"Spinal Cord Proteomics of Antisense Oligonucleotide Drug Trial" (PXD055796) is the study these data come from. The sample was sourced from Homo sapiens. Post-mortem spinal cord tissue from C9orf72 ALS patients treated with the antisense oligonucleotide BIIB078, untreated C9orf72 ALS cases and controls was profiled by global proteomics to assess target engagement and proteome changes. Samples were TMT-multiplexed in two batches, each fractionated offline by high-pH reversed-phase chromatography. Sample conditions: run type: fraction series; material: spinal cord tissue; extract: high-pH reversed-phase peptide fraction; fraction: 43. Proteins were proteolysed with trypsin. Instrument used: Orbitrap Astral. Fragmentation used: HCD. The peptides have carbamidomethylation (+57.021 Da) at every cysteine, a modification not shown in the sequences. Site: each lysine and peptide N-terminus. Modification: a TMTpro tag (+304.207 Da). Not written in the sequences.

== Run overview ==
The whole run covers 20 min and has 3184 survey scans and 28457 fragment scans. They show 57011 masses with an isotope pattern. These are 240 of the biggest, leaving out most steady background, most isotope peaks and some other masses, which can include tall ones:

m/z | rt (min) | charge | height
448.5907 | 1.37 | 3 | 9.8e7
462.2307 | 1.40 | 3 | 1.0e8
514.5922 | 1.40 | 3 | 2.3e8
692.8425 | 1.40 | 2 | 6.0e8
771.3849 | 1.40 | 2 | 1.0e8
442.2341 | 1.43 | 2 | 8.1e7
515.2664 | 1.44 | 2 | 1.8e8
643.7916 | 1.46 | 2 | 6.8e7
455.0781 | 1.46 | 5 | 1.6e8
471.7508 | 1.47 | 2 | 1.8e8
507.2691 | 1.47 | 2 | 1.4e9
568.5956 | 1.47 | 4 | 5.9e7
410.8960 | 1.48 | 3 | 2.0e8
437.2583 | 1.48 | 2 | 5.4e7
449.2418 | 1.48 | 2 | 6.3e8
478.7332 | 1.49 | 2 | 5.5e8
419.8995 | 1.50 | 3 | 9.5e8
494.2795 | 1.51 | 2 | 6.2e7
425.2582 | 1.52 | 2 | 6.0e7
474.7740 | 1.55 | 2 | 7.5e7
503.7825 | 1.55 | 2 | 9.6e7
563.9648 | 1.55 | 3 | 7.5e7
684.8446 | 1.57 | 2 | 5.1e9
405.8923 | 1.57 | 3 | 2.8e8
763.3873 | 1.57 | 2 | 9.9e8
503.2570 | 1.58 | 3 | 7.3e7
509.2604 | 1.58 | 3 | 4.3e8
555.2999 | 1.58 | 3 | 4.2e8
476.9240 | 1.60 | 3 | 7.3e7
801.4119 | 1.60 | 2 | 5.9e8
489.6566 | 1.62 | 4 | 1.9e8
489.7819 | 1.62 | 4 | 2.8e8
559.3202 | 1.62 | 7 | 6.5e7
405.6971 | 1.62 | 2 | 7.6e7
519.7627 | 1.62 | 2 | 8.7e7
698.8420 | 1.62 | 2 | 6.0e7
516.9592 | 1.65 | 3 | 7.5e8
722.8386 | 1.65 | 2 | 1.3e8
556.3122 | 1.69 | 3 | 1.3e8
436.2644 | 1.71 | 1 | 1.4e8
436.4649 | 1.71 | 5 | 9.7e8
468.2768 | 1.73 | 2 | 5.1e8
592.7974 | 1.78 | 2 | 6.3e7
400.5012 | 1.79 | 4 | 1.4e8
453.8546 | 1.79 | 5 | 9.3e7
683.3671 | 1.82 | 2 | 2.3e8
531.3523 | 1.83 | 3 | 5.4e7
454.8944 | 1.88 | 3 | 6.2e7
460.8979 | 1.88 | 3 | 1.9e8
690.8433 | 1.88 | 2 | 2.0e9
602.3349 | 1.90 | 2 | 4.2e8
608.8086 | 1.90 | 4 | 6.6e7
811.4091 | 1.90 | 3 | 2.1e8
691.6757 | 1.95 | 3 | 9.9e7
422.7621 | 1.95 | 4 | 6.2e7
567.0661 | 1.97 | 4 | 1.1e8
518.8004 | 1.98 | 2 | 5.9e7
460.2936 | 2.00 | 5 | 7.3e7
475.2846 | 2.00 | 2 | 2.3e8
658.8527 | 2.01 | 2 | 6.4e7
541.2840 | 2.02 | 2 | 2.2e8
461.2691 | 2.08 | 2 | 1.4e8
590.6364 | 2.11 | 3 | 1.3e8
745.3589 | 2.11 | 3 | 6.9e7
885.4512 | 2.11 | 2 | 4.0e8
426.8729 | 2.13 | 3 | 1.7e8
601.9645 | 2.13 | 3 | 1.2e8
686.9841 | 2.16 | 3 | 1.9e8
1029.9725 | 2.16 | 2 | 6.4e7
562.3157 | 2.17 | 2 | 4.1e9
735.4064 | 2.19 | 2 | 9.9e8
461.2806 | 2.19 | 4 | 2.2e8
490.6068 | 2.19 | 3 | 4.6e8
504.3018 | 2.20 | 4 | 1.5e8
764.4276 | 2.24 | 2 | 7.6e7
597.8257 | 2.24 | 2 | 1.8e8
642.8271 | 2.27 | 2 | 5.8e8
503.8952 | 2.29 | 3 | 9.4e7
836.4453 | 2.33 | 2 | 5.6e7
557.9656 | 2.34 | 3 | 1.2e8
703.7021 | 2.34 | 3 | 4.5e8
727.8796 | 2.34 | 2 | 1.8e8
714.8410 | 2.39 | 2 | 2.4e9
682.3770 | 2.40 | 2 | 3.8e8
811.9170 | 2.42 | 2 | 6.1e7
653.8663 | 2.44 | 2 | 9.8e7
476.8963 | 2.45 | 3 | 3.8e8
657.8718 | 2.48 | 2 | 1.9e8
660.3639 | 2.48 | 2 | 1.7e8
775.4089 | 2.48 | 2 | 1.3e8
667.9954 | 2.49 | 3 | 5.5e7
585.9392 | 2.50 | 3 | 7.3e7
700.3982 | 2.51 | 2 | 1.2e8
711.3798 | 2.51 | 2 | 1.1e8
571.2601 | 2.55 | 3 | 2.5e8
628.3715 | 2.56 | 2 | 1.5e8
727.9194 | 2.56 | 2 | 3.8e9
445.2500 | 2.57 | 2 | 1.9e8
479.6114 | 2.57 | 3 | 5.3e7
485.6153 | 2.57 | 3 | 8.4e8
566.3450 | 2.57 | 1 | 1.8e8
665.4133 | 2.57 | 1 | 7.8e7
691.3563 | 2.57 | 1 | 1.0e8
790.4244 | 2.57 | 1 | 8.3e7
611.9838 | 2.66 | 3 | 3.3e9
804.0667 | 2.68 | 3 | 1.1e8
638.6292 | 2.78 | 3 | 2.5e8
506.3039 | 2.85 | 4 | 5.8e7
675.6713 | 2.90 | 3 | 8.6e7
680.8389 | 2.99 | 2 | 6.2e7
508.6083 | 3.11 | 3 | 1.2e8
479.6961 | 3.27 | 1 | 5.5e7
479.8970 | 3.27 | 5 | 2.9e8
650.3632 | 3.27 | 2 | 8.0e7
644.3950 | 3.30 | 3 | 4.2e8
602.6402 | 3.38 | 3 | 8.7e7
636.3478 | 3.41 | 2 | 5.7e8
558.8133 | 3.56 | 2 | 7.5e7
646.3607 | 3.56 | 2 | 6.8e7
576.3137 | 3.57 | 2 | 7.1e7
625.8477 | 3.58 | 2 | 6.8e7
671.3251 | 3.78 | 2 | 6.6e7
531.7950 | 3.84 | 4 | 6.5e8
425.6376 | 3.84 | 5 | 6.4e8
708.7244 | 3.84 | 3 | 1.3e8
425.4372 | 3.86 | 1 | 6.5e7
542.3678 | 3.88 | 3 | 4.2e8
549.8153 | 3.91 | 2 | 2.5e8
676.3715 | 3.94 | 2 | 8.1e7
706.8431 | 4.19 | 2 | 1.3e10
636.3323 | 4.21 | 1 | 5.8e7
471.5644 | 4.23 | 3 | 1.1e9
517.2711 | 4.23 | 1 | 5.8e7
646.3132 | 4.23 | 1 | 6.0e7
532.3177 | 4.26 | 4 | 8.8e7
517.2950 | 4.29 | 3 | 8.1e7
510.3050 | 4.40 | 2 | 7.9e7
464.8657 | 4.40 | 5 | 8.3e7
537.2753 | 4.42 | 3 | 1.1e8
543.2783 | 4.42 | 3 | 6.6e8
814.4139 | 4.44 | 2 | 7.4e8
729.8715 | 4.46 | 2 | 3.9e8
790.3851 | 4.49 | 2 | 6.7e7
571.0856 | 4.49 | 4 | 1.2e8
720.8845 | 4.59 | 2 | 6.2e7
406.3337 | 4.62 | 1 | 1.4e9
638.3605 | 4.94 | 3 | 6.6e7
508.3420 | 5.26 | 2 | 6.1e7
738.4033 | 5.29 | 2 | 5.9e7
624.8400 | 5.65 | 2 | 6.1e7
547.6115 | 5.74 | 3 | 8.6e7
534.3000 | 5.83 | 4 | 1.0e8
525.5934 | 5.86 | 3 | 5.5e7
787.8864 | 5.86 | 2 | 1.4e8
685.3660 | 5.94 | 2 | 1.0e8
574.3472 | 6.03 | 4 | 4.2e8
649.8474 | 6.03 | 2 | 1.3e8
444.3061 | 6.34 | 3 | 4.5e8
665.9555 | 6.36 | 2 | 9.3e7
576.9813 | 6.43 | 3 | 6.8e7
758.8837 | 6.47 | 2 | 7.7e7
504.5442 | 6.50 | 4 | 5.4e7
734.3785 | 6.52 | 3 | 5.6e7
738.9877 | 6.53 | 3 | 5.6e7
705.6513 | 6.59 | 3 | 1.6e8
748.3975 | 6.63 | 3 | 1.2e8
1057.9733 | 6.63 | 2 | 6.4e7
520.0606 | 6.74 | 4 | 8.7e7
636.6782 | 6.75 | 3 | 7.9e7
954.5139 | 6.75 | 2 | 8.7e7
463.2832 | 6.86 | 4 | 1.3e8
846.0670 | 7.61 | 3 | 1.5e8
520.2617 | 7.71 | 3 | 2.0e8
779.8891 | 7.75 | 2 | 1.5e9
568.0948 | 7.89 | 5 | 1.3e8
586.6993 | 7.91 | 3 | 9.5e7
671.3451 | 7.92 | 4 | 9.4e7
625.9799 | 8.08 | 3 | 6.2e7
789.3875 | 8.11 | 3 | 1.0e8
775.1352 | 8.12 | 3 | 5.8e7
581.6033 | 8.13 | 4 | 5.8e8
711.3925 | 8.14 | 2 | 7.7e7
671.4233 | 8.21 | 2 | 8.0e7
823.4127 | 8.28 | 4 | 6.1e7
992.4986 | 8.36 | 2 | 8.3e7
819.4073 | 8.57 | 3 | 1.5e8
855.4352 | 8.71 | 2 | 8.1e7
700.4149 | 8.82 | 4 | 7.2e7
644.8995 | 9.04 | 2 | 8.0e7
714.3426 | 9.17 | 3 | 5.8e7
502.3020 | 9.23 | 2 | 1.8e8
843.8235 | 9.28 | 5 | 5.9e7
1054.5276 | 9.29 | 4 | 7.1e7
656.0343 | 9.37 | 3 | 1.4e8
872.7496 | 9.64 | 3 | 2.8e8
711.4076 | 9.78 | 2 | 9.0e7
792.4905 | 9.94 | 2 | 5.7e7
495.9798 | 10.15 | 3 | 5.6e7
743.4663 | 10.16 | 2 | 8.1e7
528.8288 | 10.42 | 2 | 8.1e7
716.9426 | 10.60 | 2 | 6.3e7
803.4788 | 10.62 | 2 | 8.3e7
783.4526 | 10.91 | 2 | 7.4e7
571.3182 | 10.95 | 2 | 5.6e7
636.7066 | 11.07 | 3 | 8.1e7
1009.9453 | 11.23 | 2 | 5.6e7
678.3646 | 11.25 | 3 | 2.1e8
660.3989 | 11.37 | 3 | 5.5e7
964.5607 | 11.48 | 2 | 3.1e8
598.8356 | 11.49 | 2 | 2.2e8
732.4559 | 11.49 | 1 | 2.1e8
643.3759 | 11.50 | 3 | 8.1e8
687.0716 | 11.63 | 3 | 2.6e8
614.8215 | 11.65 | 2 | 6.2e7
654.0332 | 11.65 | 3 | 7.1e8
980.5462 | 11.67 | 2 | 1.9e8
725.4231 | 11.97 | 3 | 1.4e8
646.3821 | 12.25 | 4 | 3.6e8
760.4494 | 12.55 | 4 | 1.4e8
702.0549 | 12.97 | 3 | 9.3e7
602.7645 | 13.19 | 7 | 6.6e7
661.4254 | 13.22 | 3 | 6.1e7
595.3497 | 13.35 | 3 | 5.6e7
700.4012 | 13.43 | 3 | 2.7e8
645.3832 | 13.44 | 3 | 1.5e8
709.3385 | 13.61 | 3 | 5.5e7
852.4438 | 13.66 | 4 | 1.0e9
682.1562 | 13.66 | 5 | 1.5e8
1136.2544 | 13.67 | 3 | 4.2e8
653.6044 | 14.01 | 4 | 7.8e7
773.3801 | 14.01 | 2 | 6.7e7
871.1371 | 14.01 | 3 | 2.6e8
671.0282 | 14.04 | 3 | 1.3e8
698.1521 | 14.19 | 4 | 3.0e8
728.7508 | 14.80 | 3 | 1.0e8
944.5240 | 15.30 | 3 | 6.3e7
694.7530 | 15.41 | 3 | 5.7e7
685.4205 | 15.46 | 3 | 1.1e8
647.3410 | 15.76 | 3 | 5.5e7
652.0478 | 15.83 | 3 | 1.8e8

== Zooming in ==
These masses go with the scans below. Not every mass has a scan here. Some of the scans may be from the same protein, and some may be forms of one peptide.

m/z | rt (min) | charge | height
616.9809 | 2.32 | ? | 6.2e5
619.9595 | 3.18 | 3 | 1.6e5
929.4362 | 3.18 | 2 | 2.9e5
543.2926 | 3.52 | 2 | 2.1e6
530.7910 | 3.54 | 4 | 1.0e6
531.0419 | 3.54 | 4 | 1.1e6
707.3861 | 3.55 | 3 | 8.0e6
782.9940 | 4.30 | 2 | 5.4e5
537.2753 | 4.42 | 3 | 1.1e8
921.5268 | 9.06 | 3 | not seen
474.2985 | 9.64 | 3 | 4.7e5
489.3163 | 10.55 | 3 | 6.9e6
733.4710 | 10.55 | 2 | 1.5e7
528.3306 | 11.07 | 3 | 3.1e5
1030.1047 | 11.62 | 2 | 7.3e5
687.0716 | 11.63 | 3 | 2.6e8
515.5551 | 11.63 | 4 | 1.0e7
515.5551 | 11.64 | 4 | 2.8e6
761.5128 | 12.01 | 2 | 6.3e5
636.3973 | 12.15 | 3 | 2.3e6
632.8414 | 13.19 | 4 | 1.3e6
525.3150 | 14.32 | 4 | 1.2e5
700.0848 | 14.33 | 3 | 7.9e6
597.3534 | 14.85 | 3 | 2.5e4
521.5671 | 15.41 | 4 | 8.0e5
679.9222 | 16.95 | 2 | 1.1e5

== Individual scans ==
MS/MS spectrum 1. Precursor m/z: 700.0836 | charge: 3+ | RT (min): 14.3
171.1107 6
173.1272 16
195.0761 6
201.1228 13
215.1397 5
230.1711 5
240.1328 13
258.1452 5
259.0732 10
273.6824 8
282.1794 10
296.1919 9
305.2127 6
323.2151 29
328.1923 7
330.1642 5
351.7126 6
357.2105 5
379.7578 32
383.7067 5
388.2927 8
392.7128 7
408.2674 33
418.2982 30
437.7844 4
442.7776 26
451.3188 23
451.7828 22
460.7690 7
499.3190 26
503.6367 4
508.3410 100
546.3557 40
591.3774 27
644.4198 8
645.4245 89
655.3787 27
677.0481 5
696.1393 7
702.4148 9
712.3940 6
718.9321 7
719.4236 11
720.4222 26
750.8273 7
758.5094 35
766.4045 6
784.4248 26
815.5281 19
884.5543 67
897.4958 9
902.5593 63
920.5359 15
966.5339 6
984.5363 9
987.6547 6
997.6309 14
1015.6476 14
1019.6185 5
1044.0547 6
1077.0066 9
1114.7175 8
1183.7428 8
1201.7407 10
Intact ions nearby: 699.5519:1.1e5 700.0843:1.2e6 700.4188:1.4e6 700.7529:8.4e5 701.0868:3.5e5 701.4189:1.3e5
Annotated peaks:
171.1107 → internal LG
173.1272 → internal SL-CO
201.1228 → internal SL
240.1328 → internal LGS-H2O
258.1452 → internal LGS
296.1919 → y3-CH4SO++
305.2127 → cleaved tag
328.1923 → y3++
330.1642 → internal SLE
357.2105 → internal VLGS
383.7067 → y4-H2O++
392.7128 → y4++
418.2982 → b1
451.3188 → y1
508.3410 → y2
546.3557 → b2
591.3774 → y3-CH4SO
645.4245 → b3
655.3787 → y3
720.4222 → y4-CH4SO
758.5094 → b4
766.4045 → y4-H2O
784.4248 → y4
815.5281 → b5
884.5543 → b6-H2O
897.4958 → y5
902.5593 → b6
920.5359 → y6-CH4SO
966.5339 → y6-H2O
984.5363 → y6
987.6547 → a7
997.6309 → b7-H2O
1015.6476 → b7
1114.7175 → b8
1183.7428 → b9-H2O
1201.7407 → b9
Interpretation: IQVLGSLVSLEM(+15.99)GK
How sure: 99%
Other contenders: none

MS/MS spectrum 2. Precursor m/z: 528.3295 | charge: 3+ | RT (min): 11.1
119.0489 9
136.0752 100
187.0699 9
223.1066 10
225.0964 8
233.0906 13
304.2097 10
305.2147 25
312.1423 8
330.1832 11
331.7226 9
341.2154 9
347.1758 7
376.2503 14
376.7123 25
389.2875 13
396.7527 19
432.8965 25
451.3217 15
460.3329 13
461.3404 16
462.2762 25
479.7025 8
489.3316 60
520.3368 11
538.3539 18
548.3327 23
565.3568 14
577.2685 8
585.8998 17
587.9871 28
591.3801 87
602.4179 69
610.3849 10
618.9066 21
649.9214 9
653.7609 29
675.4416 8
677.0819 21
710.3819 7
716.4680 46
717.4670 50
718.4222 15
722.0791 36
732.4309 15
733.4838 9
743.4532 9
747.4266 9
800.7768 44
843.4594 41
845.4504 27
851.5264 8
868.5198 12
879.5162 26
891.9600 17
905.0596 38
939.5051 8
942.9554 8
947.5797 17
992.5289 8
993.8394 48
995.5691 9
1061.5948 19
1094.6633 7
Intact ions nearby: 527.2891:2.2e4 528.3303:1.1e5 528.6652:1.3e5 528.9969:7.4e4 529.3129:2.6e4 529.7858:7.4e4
Annotated peaks:
136.0752 → Imm-Y
305.2147 → cleaved tag
341.2154 → internal ILN
376.2503 → b1
451.3217 → y1
461.3404 → a2
489.3316 → b2
520.3368 → y2
591.3801 → y3
602.4179 → b3
716.4680 → b4
851.5264 → a5
879.5162 → b5
1094.6633 → y7
Interpretation: AILNYIAS(-18.01)K
How sure: 65%
Other contenders: something else, probability 35%

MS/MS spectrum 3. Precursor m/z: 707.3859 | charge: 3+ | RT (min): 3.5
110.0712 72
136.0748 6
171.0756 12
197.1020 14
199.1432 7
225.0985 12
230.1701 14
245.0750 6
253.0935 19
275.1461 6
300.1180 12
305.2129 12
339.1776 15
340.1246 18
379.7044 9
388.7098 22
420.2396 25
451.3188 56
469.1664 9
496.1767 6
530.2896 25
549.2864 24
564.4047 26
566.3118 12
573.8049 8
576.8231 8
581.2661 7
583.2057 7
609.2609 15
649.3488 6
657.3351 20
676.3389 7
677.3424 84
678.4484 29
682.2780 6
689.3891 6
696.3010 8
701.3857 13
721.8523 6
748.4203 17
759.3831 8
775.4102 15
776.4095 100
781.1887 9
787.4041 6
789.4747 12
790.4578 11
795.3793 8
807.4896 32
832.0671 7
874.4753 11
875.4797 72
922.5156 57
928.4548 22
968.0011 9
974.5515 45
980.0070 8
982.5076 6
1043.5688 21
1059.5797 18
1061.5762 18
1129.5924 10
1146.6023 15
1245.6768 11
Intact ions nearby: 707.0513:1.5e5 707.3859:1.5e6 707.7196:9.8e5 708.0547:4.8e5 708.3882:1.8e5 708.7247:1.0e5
Annotated peaks:
110.0712 → Imm-H
197.1020 → internal SH-CO
199.1432 → internal VV
225.0985 → internal SH
245.0750 → internal DE
253.0935 → internal HD
305.2129 → cleaved tag
340.1246 → internal SHD
420.2396 → b1
451.3188 → y1
469.1664 → internal SHDE
496.1767 → internal HDEN
530.2896 → y6++
549.2864 → b2
564.4047 → y2
573.8049 → y7++
649.3488 → a3
657.3351 → b9++
677.3424 → b3
678.4484 → y3
701.3857 → parent-H2O+++
721.8523 → b10++
748.4203 → a4
759.3831 → b4-NH3
776.4095 → b4
789.4747 → y4-H2O
790.4578 → y4-NH3
807.4896 → y4
875.4797 → b5
922.5156 → y5
974.5515 → b6
1043.5688 → b7-H2O
1059.5797 → y6
1061.5762 → b7
1129.5924 → y7-NH3
1146.6023 → y7
1245.6768 → y8
Interpretation: DEQVVVSHDENLK
How sure: 99%
Other contenders: none

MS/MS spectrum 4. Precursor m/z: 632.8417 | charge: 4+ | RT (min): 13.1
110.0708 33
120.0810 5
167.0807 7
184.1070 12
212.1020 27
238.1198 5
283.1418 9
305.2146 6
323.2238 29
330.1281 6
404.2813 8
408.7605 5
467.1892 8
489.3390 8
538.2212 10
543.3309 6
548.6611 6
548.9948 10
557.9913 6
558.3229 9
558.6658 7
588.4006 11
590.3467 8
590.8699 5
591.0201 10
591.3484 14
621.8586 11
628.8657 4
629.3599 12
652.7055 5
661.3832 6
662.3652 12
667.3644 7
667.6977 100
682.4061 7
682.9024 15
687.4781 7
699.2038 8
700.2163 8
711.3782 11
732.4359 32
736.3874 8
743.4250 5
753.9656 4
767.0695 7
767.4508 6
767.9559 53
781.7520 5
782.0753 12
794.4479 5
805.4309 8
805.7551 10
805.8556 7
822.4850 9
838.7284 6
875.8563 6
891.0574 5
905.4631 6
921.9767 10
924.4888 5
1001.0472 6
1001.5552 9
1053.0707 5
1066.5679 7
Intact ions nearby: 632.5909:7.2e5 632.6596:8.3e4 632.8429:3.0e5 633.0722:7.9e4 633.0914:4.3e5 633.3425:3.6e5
Annotated peaks: none made
Interpretation: no peptide assigned

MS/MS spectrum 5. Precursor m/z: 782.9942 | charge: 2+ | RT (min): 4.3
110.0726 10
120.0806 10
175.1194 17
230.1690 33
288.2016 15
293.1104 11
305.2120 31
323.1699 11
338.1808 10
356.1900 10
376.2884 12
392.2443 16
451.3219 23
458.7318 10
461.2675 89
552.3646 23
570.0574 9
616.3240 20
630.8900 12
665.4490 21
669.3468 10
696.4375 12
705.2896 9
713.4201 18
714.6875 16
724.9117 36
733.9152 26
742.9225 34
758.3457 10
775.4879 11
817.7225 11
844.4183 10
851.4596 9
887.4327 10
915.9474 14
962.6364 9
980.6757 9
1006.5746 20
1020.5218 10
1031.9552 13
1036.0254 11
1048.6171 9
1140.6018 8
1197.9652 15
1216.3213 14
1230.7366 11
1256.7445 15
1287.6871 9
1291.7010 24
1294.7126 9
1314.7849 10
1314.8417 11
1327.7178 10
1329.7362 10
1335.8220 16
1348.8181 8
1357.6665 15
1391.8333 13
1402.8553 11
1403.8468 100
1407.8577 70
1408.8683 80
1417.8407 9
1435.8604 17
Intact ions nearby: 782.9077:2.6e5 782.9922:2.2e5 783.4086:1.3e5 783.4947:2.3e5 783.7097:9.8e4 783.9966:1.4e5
Annotated peaks:
175.1194 → y1
305.2120 → cleaved tag
616.3240 → y5
1048.6171 → y6
Interpretation: LVKLAPCR
How sure: 50%
Other contenders: something else, probability 50%

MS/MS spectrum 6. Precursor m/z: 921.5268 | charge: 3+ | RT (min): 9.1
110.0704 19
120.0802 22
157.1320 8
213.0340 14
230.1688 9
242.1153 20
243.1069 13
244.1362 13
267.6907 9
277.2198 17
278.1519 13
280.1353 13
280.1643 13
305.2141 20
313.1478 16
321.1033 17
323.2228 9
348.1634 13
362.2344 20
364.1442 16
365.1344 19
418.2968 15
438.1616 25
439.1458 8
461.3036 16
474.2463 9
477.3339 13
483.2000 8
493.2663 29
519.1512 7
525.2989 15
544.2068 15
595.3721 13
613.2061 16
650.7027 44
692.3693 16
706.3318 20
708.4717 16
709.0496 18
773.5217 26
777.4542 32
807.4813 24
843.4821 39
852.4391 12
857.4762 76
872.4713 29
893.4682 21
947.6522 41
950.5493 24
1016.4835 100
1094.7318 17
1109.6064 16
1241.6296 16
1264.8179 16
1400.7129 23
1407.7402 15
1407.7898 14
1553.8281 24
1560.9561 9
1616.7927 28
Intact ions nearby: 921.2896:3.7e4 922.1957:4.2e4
Annotated peaks:
120.0802 → Imm-F
305.2141 → cleaved tag
418.2968 → b1
595.3721 → y3
777.4542 → b9++
857.4762 → b10++
947.6522 → b3
950.5493 → y6
1094.7318 → b4
1264.8179 → b6
Interpretation: LKPFLGSSDCVNQISGK
How sure: 65%
Other contenders: something else, probability 35%

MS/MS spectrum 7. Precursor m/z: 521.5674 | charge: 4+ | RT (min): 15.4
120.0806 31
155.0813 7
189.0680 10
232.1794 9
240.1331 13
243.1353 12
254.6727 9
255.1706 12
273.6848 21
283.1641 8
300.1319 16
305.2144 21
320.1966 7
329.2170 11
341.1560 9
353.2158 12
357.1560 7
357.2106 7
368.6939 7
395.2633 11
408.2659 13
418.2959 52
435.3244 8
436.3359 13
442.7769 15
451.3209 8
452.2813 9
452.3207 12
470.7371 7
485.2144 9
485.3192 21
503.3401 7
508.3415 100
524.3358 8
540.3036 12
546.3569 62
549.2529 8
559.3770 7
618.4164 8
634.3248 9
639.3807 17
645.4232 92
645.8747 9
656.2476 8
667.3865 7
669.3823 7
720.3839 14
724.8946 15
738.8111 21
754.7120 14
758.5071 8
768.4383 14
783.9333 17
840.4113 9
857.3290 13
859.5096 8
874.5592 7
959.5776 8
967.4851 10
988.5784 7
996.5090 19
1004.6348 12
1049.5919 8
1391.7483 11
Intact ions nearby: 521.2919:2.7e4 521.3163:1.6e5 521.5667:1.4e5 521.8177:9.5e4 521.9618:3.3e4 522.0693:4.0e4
Annotated peaks:
254.6727 → y2++
305.2144 → cleaved tag
320.1966 → y3++
357.2106 → internal VLGS
418.2959 → b1
451.3209 → y1
508.3415 → y2
546.3569 → b2
639.3807 → y3
645.4232 → b3
758.5071 → b4
768.4383 → y4
1049.5919 → y7-H2O
Interpretation: IQVLGSLVSLEMGK at M+1
How sure: 99%
Other contenders: none

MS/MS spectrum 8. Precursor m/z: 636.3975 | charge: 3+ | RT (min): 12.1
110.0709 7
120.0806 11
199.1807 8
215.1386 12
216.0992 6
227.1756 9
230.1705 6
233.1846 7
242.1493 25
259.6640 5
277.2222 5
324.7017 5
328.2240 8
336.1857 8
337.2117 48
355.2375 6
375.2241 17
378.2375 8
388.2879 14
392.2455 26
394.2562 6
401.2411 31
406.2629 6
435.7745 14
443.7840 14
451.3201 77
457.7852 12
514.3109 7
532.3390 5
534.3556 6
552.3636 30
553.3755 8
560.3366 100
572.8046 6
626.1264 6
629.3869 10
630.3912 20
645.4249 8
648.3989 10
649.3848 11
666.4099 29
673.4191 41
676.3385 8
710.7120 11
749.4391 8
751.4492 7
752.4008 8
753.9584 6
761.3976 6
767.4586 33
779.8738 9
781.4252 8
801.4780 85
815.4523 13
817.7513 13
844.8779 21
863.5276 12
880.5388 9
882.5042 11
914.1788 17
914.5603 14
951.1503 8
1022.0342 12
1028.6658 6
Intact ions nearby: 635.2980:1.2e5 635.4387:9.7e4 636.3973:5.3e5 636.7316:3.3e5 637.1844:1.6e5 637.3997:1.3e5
Annotated peaks:
199.1807 → internal IL-CO
215.1386 → internal LT
216.0992 → internal TN
227.1756 → internal IL
242.1493 → internal LQ
324.7017 → y3-H2O++
328.2240 → internal LLT
375.2241 → y4-H2O++
392.2455 → b1
451.3201 → y1
532.3390 → a3
534.3556 → y2-H2O
552.3636 → y2
560.3366 → b3
630.3912 → parent-H2O+++
645.4249 → a4
648.3989 → y3-H2O
649.3848 → y3-NH3
666.4099 → y3
673.4191 → b4
749.4391 → y4-H2O
767.4586 → y4
801.4780 → b5
880.5388 → y5
914.5603 → b6
Interpretation: SPALQILLTNTK
How sure: 99%
Other contenders: none

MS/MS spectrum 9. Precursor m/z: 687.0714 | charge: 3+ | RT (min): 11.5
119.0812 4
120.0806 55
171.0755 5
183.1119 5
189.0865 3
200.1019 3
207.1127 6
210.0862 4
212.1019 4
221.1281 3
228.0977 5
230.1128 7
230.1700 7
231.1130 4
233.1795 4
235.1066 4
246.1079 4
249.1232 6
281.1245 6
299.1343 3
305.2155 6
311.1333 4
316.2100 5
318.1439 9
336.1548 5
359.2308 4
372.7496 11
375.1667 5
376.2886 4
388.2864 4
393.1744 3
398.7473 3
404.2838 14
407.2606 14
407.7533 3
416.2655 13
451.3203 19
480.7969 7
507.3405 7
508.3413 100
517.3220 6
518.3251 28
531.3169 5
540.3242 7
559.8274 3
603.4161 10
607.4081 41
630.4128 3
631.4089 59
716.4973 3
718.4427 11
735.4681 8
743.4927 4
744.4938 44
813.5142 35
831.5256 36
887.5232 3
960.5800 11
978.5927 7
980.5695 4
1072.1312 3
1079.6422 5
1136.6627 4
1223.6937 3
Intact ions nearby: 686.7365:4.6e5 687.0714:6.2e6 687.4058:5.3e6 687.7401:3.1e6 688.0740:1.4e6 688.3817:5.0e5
Annotated peaks:
120.0806 → Imm-F
171.0755 → internal ST-H2O
189.0865 → internal ST
207.1127 → internal SF-CO
212.1019 → internal TQ-H2O
221.1281 → internal FT-CO
228.0977 → internal TGS-H2O
230.1128 → internal TQ
231.1130 → internal FT-H2O
235.1066 → internal SF
246.1079 → internal TGS
249.1232 → internal FT
305.2155 → cleaved tag
318.1439 → internal SFT-H2O
336.1548 → internal SFT
376.2886 → a1
393.1744 → internal SFTG
404.2838 → b1
451.3203 → y1
508.3413 → y2
518.3251 → b2
603.4161 → a3
607.4081 → y3
631.4089 → b3
716.4973 → a4
718.4427 → y4-NH3
735.4681 → y4
744.4938 → b4
813.5142 → b5-H2O
831.5256 → b5
960.5800 → b6-H2O
978.5927 → b6
980.5695 → y7
1079.6422 → b7
1136.6627 → b8
1223.6937 → b9
Interpretation: VNLLSFTGSTQVGK
How sure: 99%
Other contenders: none

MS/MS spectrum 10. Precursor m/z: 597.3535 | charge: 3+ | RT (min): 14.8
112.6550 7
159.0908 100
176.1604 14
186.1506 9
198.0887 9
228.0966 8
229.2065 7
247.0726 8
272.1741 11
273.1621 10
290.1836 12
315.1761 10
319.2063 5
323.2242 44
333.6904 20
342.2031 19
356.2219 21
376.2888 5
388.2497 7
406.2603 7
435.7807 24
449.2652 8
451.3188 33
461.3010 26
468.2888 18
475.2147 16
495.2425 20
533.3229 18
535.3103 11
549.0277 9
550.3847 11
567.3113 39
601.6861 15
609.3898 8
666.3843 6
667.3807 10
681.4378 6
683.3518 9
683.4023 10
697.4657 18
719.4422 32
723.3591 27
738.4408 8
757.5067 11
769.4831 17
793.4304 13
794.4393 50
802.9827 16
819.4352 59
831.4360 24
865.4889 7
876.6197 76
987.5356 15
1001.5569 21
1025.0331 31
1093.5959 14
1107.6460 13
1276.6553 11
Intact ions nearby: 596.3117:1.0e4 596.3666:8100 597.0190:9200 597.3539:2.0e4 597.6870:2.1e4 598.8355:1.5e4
Annotated peaks:
159.0908 → Imm-W
451.3188 → y1
550.3847 → y2
567.3113 → b2
666.3843 → b3
697.4657 → y3
794.4393 → b4
1093.5959 → b6
1107.6460 → y6-NH3
Interpretation: FDVQWIFVK
How sure: 99%
Other contenders: none

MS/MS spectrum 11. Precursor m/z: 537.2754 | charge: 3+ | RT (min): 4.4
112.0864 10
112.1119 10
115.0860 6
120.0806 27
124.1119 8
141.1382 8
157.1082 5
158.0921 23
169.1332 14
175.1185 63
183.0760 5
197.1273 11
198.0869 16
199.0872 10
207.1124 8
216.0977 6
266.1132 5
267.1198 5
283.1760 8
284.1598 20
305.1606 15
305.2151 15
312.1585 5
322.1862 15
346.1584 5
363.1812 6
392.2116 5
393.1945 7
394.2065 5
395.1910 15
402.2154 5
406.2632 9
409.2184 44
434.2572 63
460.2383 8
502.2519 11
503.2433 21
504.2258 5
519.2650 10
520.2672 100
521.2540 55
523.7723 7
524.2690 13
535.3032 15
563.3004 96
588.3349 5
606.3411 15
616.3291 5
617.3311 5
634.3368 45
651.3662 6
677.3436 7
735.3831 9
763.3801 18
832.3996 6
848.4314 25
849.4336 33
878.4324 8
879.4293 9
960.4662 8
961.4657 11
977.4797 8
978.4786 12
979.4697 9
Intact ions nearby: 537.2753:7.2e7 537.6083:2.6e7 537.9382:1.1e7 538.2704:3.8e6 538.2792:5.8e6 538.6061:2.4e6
Annotated peaks: none made
Interpretation: unassigned

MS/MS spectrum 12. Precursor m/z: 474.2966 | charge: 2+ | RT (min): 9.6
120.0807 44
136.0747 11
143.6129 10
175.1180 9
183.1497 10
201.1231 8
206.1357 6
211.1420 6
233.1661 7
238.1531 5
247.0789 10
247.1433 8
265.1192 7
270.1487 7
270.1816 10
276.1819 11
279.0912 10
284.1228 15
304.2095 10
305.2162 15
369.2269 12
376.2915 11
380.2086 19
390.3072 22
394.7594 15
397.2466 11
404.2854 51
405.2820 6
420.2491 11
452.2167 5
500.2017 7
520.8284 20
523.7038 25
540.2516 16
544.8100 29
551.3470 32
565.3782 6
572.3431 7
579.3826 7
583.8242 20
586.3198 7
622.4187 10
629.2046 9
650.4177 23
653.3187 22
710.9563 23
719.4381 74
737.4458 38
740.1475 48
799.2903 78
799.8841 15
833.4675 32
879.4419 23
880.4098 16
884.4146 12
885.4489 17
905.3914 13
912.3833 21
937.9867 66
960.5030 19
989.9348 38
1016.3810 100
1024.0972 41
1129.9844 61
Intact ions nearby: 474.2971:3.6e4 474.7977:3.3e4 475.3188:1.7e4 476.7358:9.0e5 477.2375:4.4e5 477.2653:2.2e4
Annotated peaks: none made
Interpretation: none found

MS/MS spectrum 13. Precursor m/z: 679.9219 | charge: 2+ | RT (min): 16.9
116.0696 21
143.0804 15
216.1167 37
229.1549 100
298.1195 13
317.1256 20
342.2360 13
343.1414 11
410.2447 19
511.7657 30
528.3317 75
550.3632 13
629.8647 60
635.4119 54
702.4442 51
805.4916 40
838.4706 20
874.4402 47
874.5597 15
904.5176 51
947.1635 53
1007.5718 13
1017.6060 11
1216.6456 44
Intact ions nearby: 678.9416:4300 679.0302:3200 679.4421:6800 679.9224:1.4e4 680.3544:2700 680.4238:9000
Annotated peaks:
229.1549 → y2
317.1256 → internal NMA
342.2360 → y3
702.4442 → b4
904.5176 → b6
1017.6060 → b7
Interpretation: LIGNMALLPI
How sure: 70%
Other contenders: something else, probability 30%

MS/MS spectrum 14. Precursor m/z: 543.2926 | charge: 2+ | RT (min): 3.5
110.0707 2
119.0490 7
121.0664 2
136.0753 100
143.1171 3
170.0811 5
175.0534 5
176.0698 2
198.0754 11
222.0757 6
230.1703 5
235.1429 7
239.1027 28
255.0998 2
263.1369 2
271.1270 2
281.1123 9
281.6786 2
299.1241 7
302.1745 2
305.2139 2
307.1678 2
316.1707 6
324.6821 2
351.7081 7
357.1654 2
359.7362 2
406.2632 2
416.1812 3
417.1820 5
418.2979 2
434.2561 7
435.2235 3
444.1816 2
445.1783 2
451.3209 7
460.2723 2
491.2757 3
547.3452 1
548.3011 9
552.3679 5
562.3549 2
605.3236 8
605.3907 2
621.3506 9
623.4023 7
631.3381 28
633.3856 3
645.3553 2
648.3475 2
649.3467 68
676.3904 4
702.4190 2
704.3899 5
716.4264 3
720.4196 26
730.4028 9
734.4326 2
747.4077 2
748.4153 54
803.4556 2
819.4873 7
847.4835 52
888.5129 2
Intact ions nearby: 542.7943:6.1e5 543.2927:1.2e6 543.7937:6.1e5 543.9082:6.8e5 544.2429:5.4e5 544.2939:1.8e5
Annotated peaks:
136.0753 → Imm-Y
235.1429 → internal VY-CO
239.1027 → y2
263.1369 → internal VY
305.2139 → cleaved tag
406.2632 → a1
434.2561 → b1
491.2757 → b2
548.3011 → b3
621.3506 → a4
631.3381 → b4-H2O
649.3467 → b4
720.4196 → a5
730.4028 → b5-H2O
748.4153 → b5
819.4873 → a6
847.4835 → b6
Interpretation: EGGTVVYG
How sure: 98%
Other contenders: none

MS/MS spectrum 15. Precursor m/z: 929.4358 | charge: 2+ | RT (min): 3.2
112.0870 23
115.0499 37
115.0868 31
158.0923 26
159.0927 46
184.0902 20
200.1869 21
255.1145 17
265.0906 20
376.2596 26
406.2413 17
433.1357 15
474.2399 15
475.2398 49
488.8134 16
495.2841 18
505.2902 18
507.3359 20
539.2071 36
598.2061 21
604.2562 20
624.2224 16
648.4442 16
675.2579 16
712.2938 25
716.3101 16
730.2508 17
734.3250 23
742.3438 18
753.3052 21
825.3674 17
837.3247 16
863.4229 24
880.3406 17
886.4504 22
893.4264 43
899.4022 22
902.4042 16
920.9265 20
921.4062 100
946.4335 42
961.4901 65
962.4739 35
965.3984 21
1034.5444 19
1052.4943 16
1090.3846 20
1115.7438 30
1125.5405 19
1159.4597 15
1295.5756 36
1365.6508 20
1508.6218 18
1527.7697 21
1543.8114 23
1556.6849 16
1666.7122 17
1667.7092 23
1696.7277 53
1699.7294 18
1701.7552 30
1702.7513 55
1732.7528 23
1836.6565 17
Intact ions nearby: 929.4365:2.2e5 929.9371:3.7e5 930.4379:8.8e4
Annotated peaks:
112.0870 → Imm-R-NH3
158.0923 → y1-NH3
159.0927 → Imm-W
475.2398 → y4
716.3101 → y7-NH3
920.9265 → parent-NH3++
962.4739 → b6
1052.4943 → y10
1125.5405 → b7
1295.5756 → y12
1666.7122 → b13-NH3
1667.7092 → b13-NH3 M+1
Interpretation: EENEGVYNGSWGGR
How sure: 90%
Other contenders: none

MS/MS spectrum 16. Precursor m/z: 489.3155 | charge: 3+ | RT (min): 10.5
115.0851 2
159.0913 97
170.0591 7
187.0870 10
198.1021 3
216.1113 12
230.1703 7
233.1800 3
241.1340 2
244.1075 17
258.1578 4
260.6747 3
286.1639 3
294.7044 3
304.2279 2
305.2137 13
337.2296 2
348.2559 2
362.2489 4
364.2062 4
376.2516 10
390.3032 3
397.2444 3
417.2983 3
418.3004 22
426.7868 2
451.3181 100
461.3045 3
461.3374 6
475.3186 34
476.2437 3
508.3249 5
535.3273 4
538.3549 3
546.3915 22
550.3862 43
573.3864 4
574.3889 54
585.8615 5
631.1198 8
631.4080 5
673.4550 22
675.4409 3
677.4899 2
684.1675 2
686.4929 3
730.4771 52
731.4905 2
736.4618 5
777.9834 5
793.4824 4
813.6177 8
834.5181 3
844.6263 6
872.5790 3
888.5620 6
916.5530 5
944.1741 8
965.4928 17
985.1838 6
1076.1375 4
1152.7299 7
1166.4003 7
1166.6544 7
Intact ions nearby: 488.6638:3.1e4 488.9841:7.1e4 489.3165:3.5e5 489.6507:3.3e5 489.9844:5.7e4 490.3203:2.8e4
Annotated peaks:
159.0913 → Imm-W
216.1113 → internal GW-CO
244.1075 → internal GW
305.2137 → cleaved tag
390.3032 → a1
397.2444 → y4++
418.3004 → b1
451.3181 → y1
475.3186 → b2
546.3915 → a3
550.3862 → y2
574.3889 → b3
673.4550 → b4
730.4771 → b5
736.4618 → y3
793.4824 → y4
888.5620 → a6
916.5530 → b6
Interpretation: IGVVGWVK
How sure: 99%
Other contenders: none

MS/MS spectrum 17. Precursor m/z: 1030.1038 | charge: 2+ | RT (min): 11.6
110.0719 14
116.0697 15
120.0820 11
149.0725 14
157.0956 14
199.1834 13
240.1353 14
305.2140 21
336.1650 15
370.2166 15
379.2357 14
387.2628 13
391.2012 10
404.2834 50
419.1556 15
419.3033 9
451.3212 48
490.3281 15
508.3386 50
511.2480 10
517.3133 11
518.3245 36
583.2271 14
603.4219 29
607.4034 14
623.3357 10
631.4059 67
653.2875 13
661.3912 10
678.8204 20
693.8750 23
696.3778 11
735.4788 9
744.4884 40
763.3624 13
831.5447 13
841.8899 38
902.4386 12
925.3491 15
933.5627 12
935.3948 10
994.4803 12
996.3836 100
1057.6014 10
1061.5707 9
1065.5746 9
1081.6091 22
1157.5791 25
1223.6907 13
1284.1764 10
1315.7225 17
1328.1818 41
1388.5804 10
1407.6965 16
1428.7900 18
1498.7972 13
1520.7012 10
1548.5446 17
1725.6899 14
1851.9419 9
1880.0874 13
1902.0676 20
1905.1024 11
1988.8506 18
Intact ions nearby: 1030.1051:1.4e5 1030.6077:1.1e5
Same neutral mass as scan 9, in a different charge state and at about the same time. The peaks in common include scan 9's b2, b3, b4, b9, y1, y2, y3 and y4.
Annotated peaks:
120.0820 → Imm-F
305.2140 → cleaved tag
404.2834 → b1
451.3212 → y1
490.3281 → a2
508.3386 → y2
518.3245 → b2
603.4219 → a3
607.4034 → y3
631.4059 → b3
735.4788 → y4
744.4884 → b4
1081.6091 → y8
1223.6907 → b9
1315.7225 → y10
1428.7900 → y11
Interpretation: VNLLSFTGSTQVGK
How sure: 99%
Other contenders: none

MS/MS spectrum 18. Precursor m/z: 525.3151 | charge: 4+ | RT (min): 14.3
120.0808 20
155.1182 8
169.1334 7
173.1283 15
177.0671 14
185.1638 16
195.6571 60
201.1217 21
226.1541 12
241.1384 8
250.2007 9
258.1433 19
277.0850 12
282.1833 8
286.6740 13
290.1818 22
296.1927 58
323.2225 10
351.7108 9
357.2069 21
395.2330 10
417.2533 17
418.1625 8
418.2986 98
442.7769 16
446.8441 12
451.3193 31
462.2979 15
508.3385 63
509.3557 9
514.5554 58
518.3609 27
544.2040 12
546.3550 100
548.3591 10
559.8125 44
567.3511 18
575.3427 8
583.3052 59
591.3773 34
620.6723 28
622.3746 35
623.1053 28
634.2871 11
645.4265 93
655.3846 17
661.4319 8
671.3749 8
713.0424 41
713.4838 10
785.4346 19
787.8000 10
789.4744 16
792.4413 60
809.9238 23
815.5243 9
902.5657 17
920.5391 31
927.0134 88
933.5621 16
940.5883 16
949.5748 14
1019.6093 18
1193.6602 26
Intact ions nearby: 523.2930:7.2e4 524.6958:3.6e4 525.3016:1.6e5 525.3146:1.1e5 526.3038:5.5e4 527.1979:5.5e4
Same neutral mass as scan 1, at another charge and at about the same time. The peaks in common include scan 1's b1, b2, b3, b5, b6, y1, y2 and y3.
Annotated peaks:
258.1433 → internal LGS
418.2986 → b1
451.3193 → y1
508.3385 → y2
518.3609 → a2
546.3550 → b2
591.3773 → y3-CH4SO
645.4265 → b3
655.3846 → y3
815.5243 → b5
902.5657 → b6
920.5391 → y6-CH4SO
1019.6093 → y7-CH4SO
Interpretation: IQVLGSLVSLEM(+15.99)GK
How sure: 99%
Other contenders: none

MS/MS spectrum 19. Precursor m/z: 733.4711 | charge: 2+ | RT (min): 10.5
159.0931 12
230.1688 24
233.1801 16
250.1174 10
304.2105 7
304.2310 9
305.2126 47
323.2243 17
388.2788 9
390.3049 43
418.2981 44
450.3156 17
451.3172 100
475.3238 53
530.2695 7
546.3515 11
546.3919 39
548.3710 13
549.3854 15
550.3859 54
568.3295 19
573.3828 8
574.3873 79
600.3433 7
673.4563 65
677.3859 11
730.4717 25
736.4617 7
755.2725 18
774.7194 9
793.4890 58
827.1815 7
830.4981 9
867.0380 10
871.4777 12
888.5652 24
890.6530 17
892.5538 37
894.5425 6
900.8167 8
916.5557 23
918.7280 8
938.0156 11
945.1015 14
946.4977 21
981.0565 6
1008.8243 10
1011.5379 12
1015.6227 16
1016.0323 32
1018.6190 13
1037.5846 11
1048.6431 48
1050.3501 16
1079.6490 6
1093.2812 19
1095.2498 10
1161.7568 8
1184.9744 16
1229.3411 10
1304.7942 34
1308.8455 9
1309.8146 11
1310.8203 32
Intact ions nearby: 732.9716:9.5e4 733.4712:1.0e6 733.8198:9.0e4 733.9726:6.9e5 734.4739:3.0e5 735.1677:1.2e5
Same neutral mass as scan 16, at another charge and at about the same time. The peaks in common include that scan's b3, b4, b5, b6, y1, y2, y3 and y4.
Annotated peaks:
159.0931 → Imm-W
305.2126 → cleaved tag
390.3049 → a1
418.2981 → b1
451.3172 → y1
475.3238 → b2
546.3919 → a3
550.3859 → y2
574.3873 → b3
673.4563 → b4
730.4717 → b5
736.4617 → y3
793.4890 → y4
888.5652 → a6
892.5538 → y5
916.5557 → b6
1015.6227 → b7
1048.6431 → y7
Interpretation: IGVVGWVK
How sure: 99%
Other contenders: none

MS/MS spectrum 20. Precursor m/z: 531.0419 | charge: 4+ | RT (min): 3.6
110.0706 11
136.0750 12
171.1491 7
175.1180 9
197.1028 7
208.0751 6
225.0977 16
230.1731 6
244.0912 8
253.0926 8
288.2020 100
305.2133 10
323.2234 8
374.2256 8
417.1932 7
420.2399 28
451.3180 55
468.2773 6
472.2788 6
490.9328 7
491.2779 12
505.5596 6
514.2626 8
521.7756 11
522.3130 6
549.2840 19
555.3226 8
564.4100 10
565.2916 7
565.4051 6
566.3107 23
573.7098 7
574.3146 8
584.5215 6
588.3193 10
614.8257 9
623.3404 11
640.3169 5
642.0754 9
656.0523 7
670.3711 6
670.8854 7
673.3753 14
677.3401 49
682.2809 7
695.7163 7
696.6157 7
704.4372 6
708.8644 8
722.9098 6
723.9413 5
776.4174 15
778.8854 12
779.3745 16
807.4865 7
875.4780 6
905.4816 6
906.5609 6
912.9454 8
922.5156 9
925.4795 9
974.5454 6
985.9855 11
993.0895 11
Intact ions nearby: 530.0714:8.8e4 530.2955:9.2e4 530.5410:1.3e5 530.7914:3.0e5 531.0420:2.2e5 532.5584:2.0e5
Annotated peaks:
110.0706 → Imm-H
305.2133 → cleaved tag
420.2399 → b1
451.3180 → y1
521.7756 → y6-NH3++
549.2840 → b2
564.4100 → y2
565.2916 → y7-NH3++
614.8257 → y8-NH3++
623.3404 → y8++
677.3401 → b3
776.4174 → b4
778.8854 → b11++
807.4865 → y4
875.4780 → b5
905.4816 → y5-NH3
922.5156 → y5
974.5454 → b6
Interpretation: DEQVVVSHDENLK at M+1
How sure: 99%
Other contenders: none

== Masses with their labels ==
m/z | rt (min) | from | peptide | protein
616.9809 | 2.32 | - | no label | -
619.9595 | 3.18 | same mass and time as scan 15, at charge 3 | EENEGVYNGSWGGR | ALDH7A1
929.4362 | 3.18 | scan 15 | EENEGVYNGSWGGR | ALDH7A1
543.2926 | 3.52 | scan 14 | EGGTVVYG | ALDH7A1
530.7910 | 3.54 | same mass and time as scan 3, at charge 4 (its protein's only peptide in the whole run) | DEQVVVSHDENLK | GDPD1 (rests on one peptide)
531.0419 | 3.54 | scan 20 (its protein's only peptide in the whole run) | DEQVVVSHDENLK at M+1 | GDPD1 (rests on one peptide)
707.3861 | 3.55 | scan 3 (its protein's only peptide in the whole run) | DEQVVVSHDENLK | GDPD1 (rests on one peptide)
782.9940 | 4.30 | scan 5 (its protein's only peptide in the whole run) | LVKLAPCR (only a guess) | FRMPD1, if the peptide is right (rests on one peptide)
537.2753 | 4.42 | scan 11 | no label | -
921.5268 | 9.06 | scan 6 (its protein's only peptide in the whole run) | LKPFLGSSDCVNQISGK (uncertain) | OSBPL8, if the peptide is right (rests on one peptide)
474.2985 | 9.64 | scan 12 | no label | -
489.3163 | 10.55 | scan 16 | IGVVGWVK | ACYP2
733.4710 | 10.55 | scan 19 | IGVVGWVK | ACYP2
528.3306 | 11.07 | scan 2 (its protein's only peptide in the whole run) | AILNYIAS(-18.01)K (uncertain) | GSTA1 (or a close relative), if the peptide is right (rests on one peptide)
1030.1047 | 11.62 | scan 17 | VNLLSFTGSTQVGK | ALDH7A1
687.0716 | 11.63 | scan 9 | VNLLSFTGSTQVGK | ALDH7A1
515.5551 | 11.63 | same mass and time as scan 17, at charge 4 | VNLLSFTGSTQVGK | ALDH7A1
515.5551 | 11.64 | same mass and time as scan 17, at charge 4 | VNLLSFTGSTQVGK | ALDH7A1
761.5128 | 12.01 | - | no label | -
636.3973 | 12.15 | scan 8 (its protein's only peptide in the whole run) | SPALQILLTNTK | MVK (rests on one peptide)
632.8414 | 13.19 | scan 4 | no label | -
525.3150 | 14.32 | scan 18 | IQVLGSLVSLEM(+15.99)GK | ALDH7A1
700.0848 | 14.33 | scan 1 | IQVLGSLVSLEM(+15.99)GK | ALDH7A1
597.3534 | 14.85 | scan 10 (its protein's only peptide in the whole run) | FDVQWIFVK | YTHDF1 (rests on one peptide)
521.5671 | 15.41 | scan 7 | IQVLGSLVSLEMGK at M+1 | ALDH7A1
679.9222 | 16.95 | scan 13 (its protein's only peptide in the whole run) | LIGNMALLPI (uncertain) | ARPC3, if the peptide is right (rests on one peptide)

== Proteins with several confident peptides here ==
- Scans 1, 7, 9, 14, 15, 17 and 18: 4 peptides of Alpha-aminoadipic semialdehyde dehydrogenase (ALDH7A1, P49419). These scans cover residues 49-62, 125-138, 267-280 and 391-398 of its 539 residues.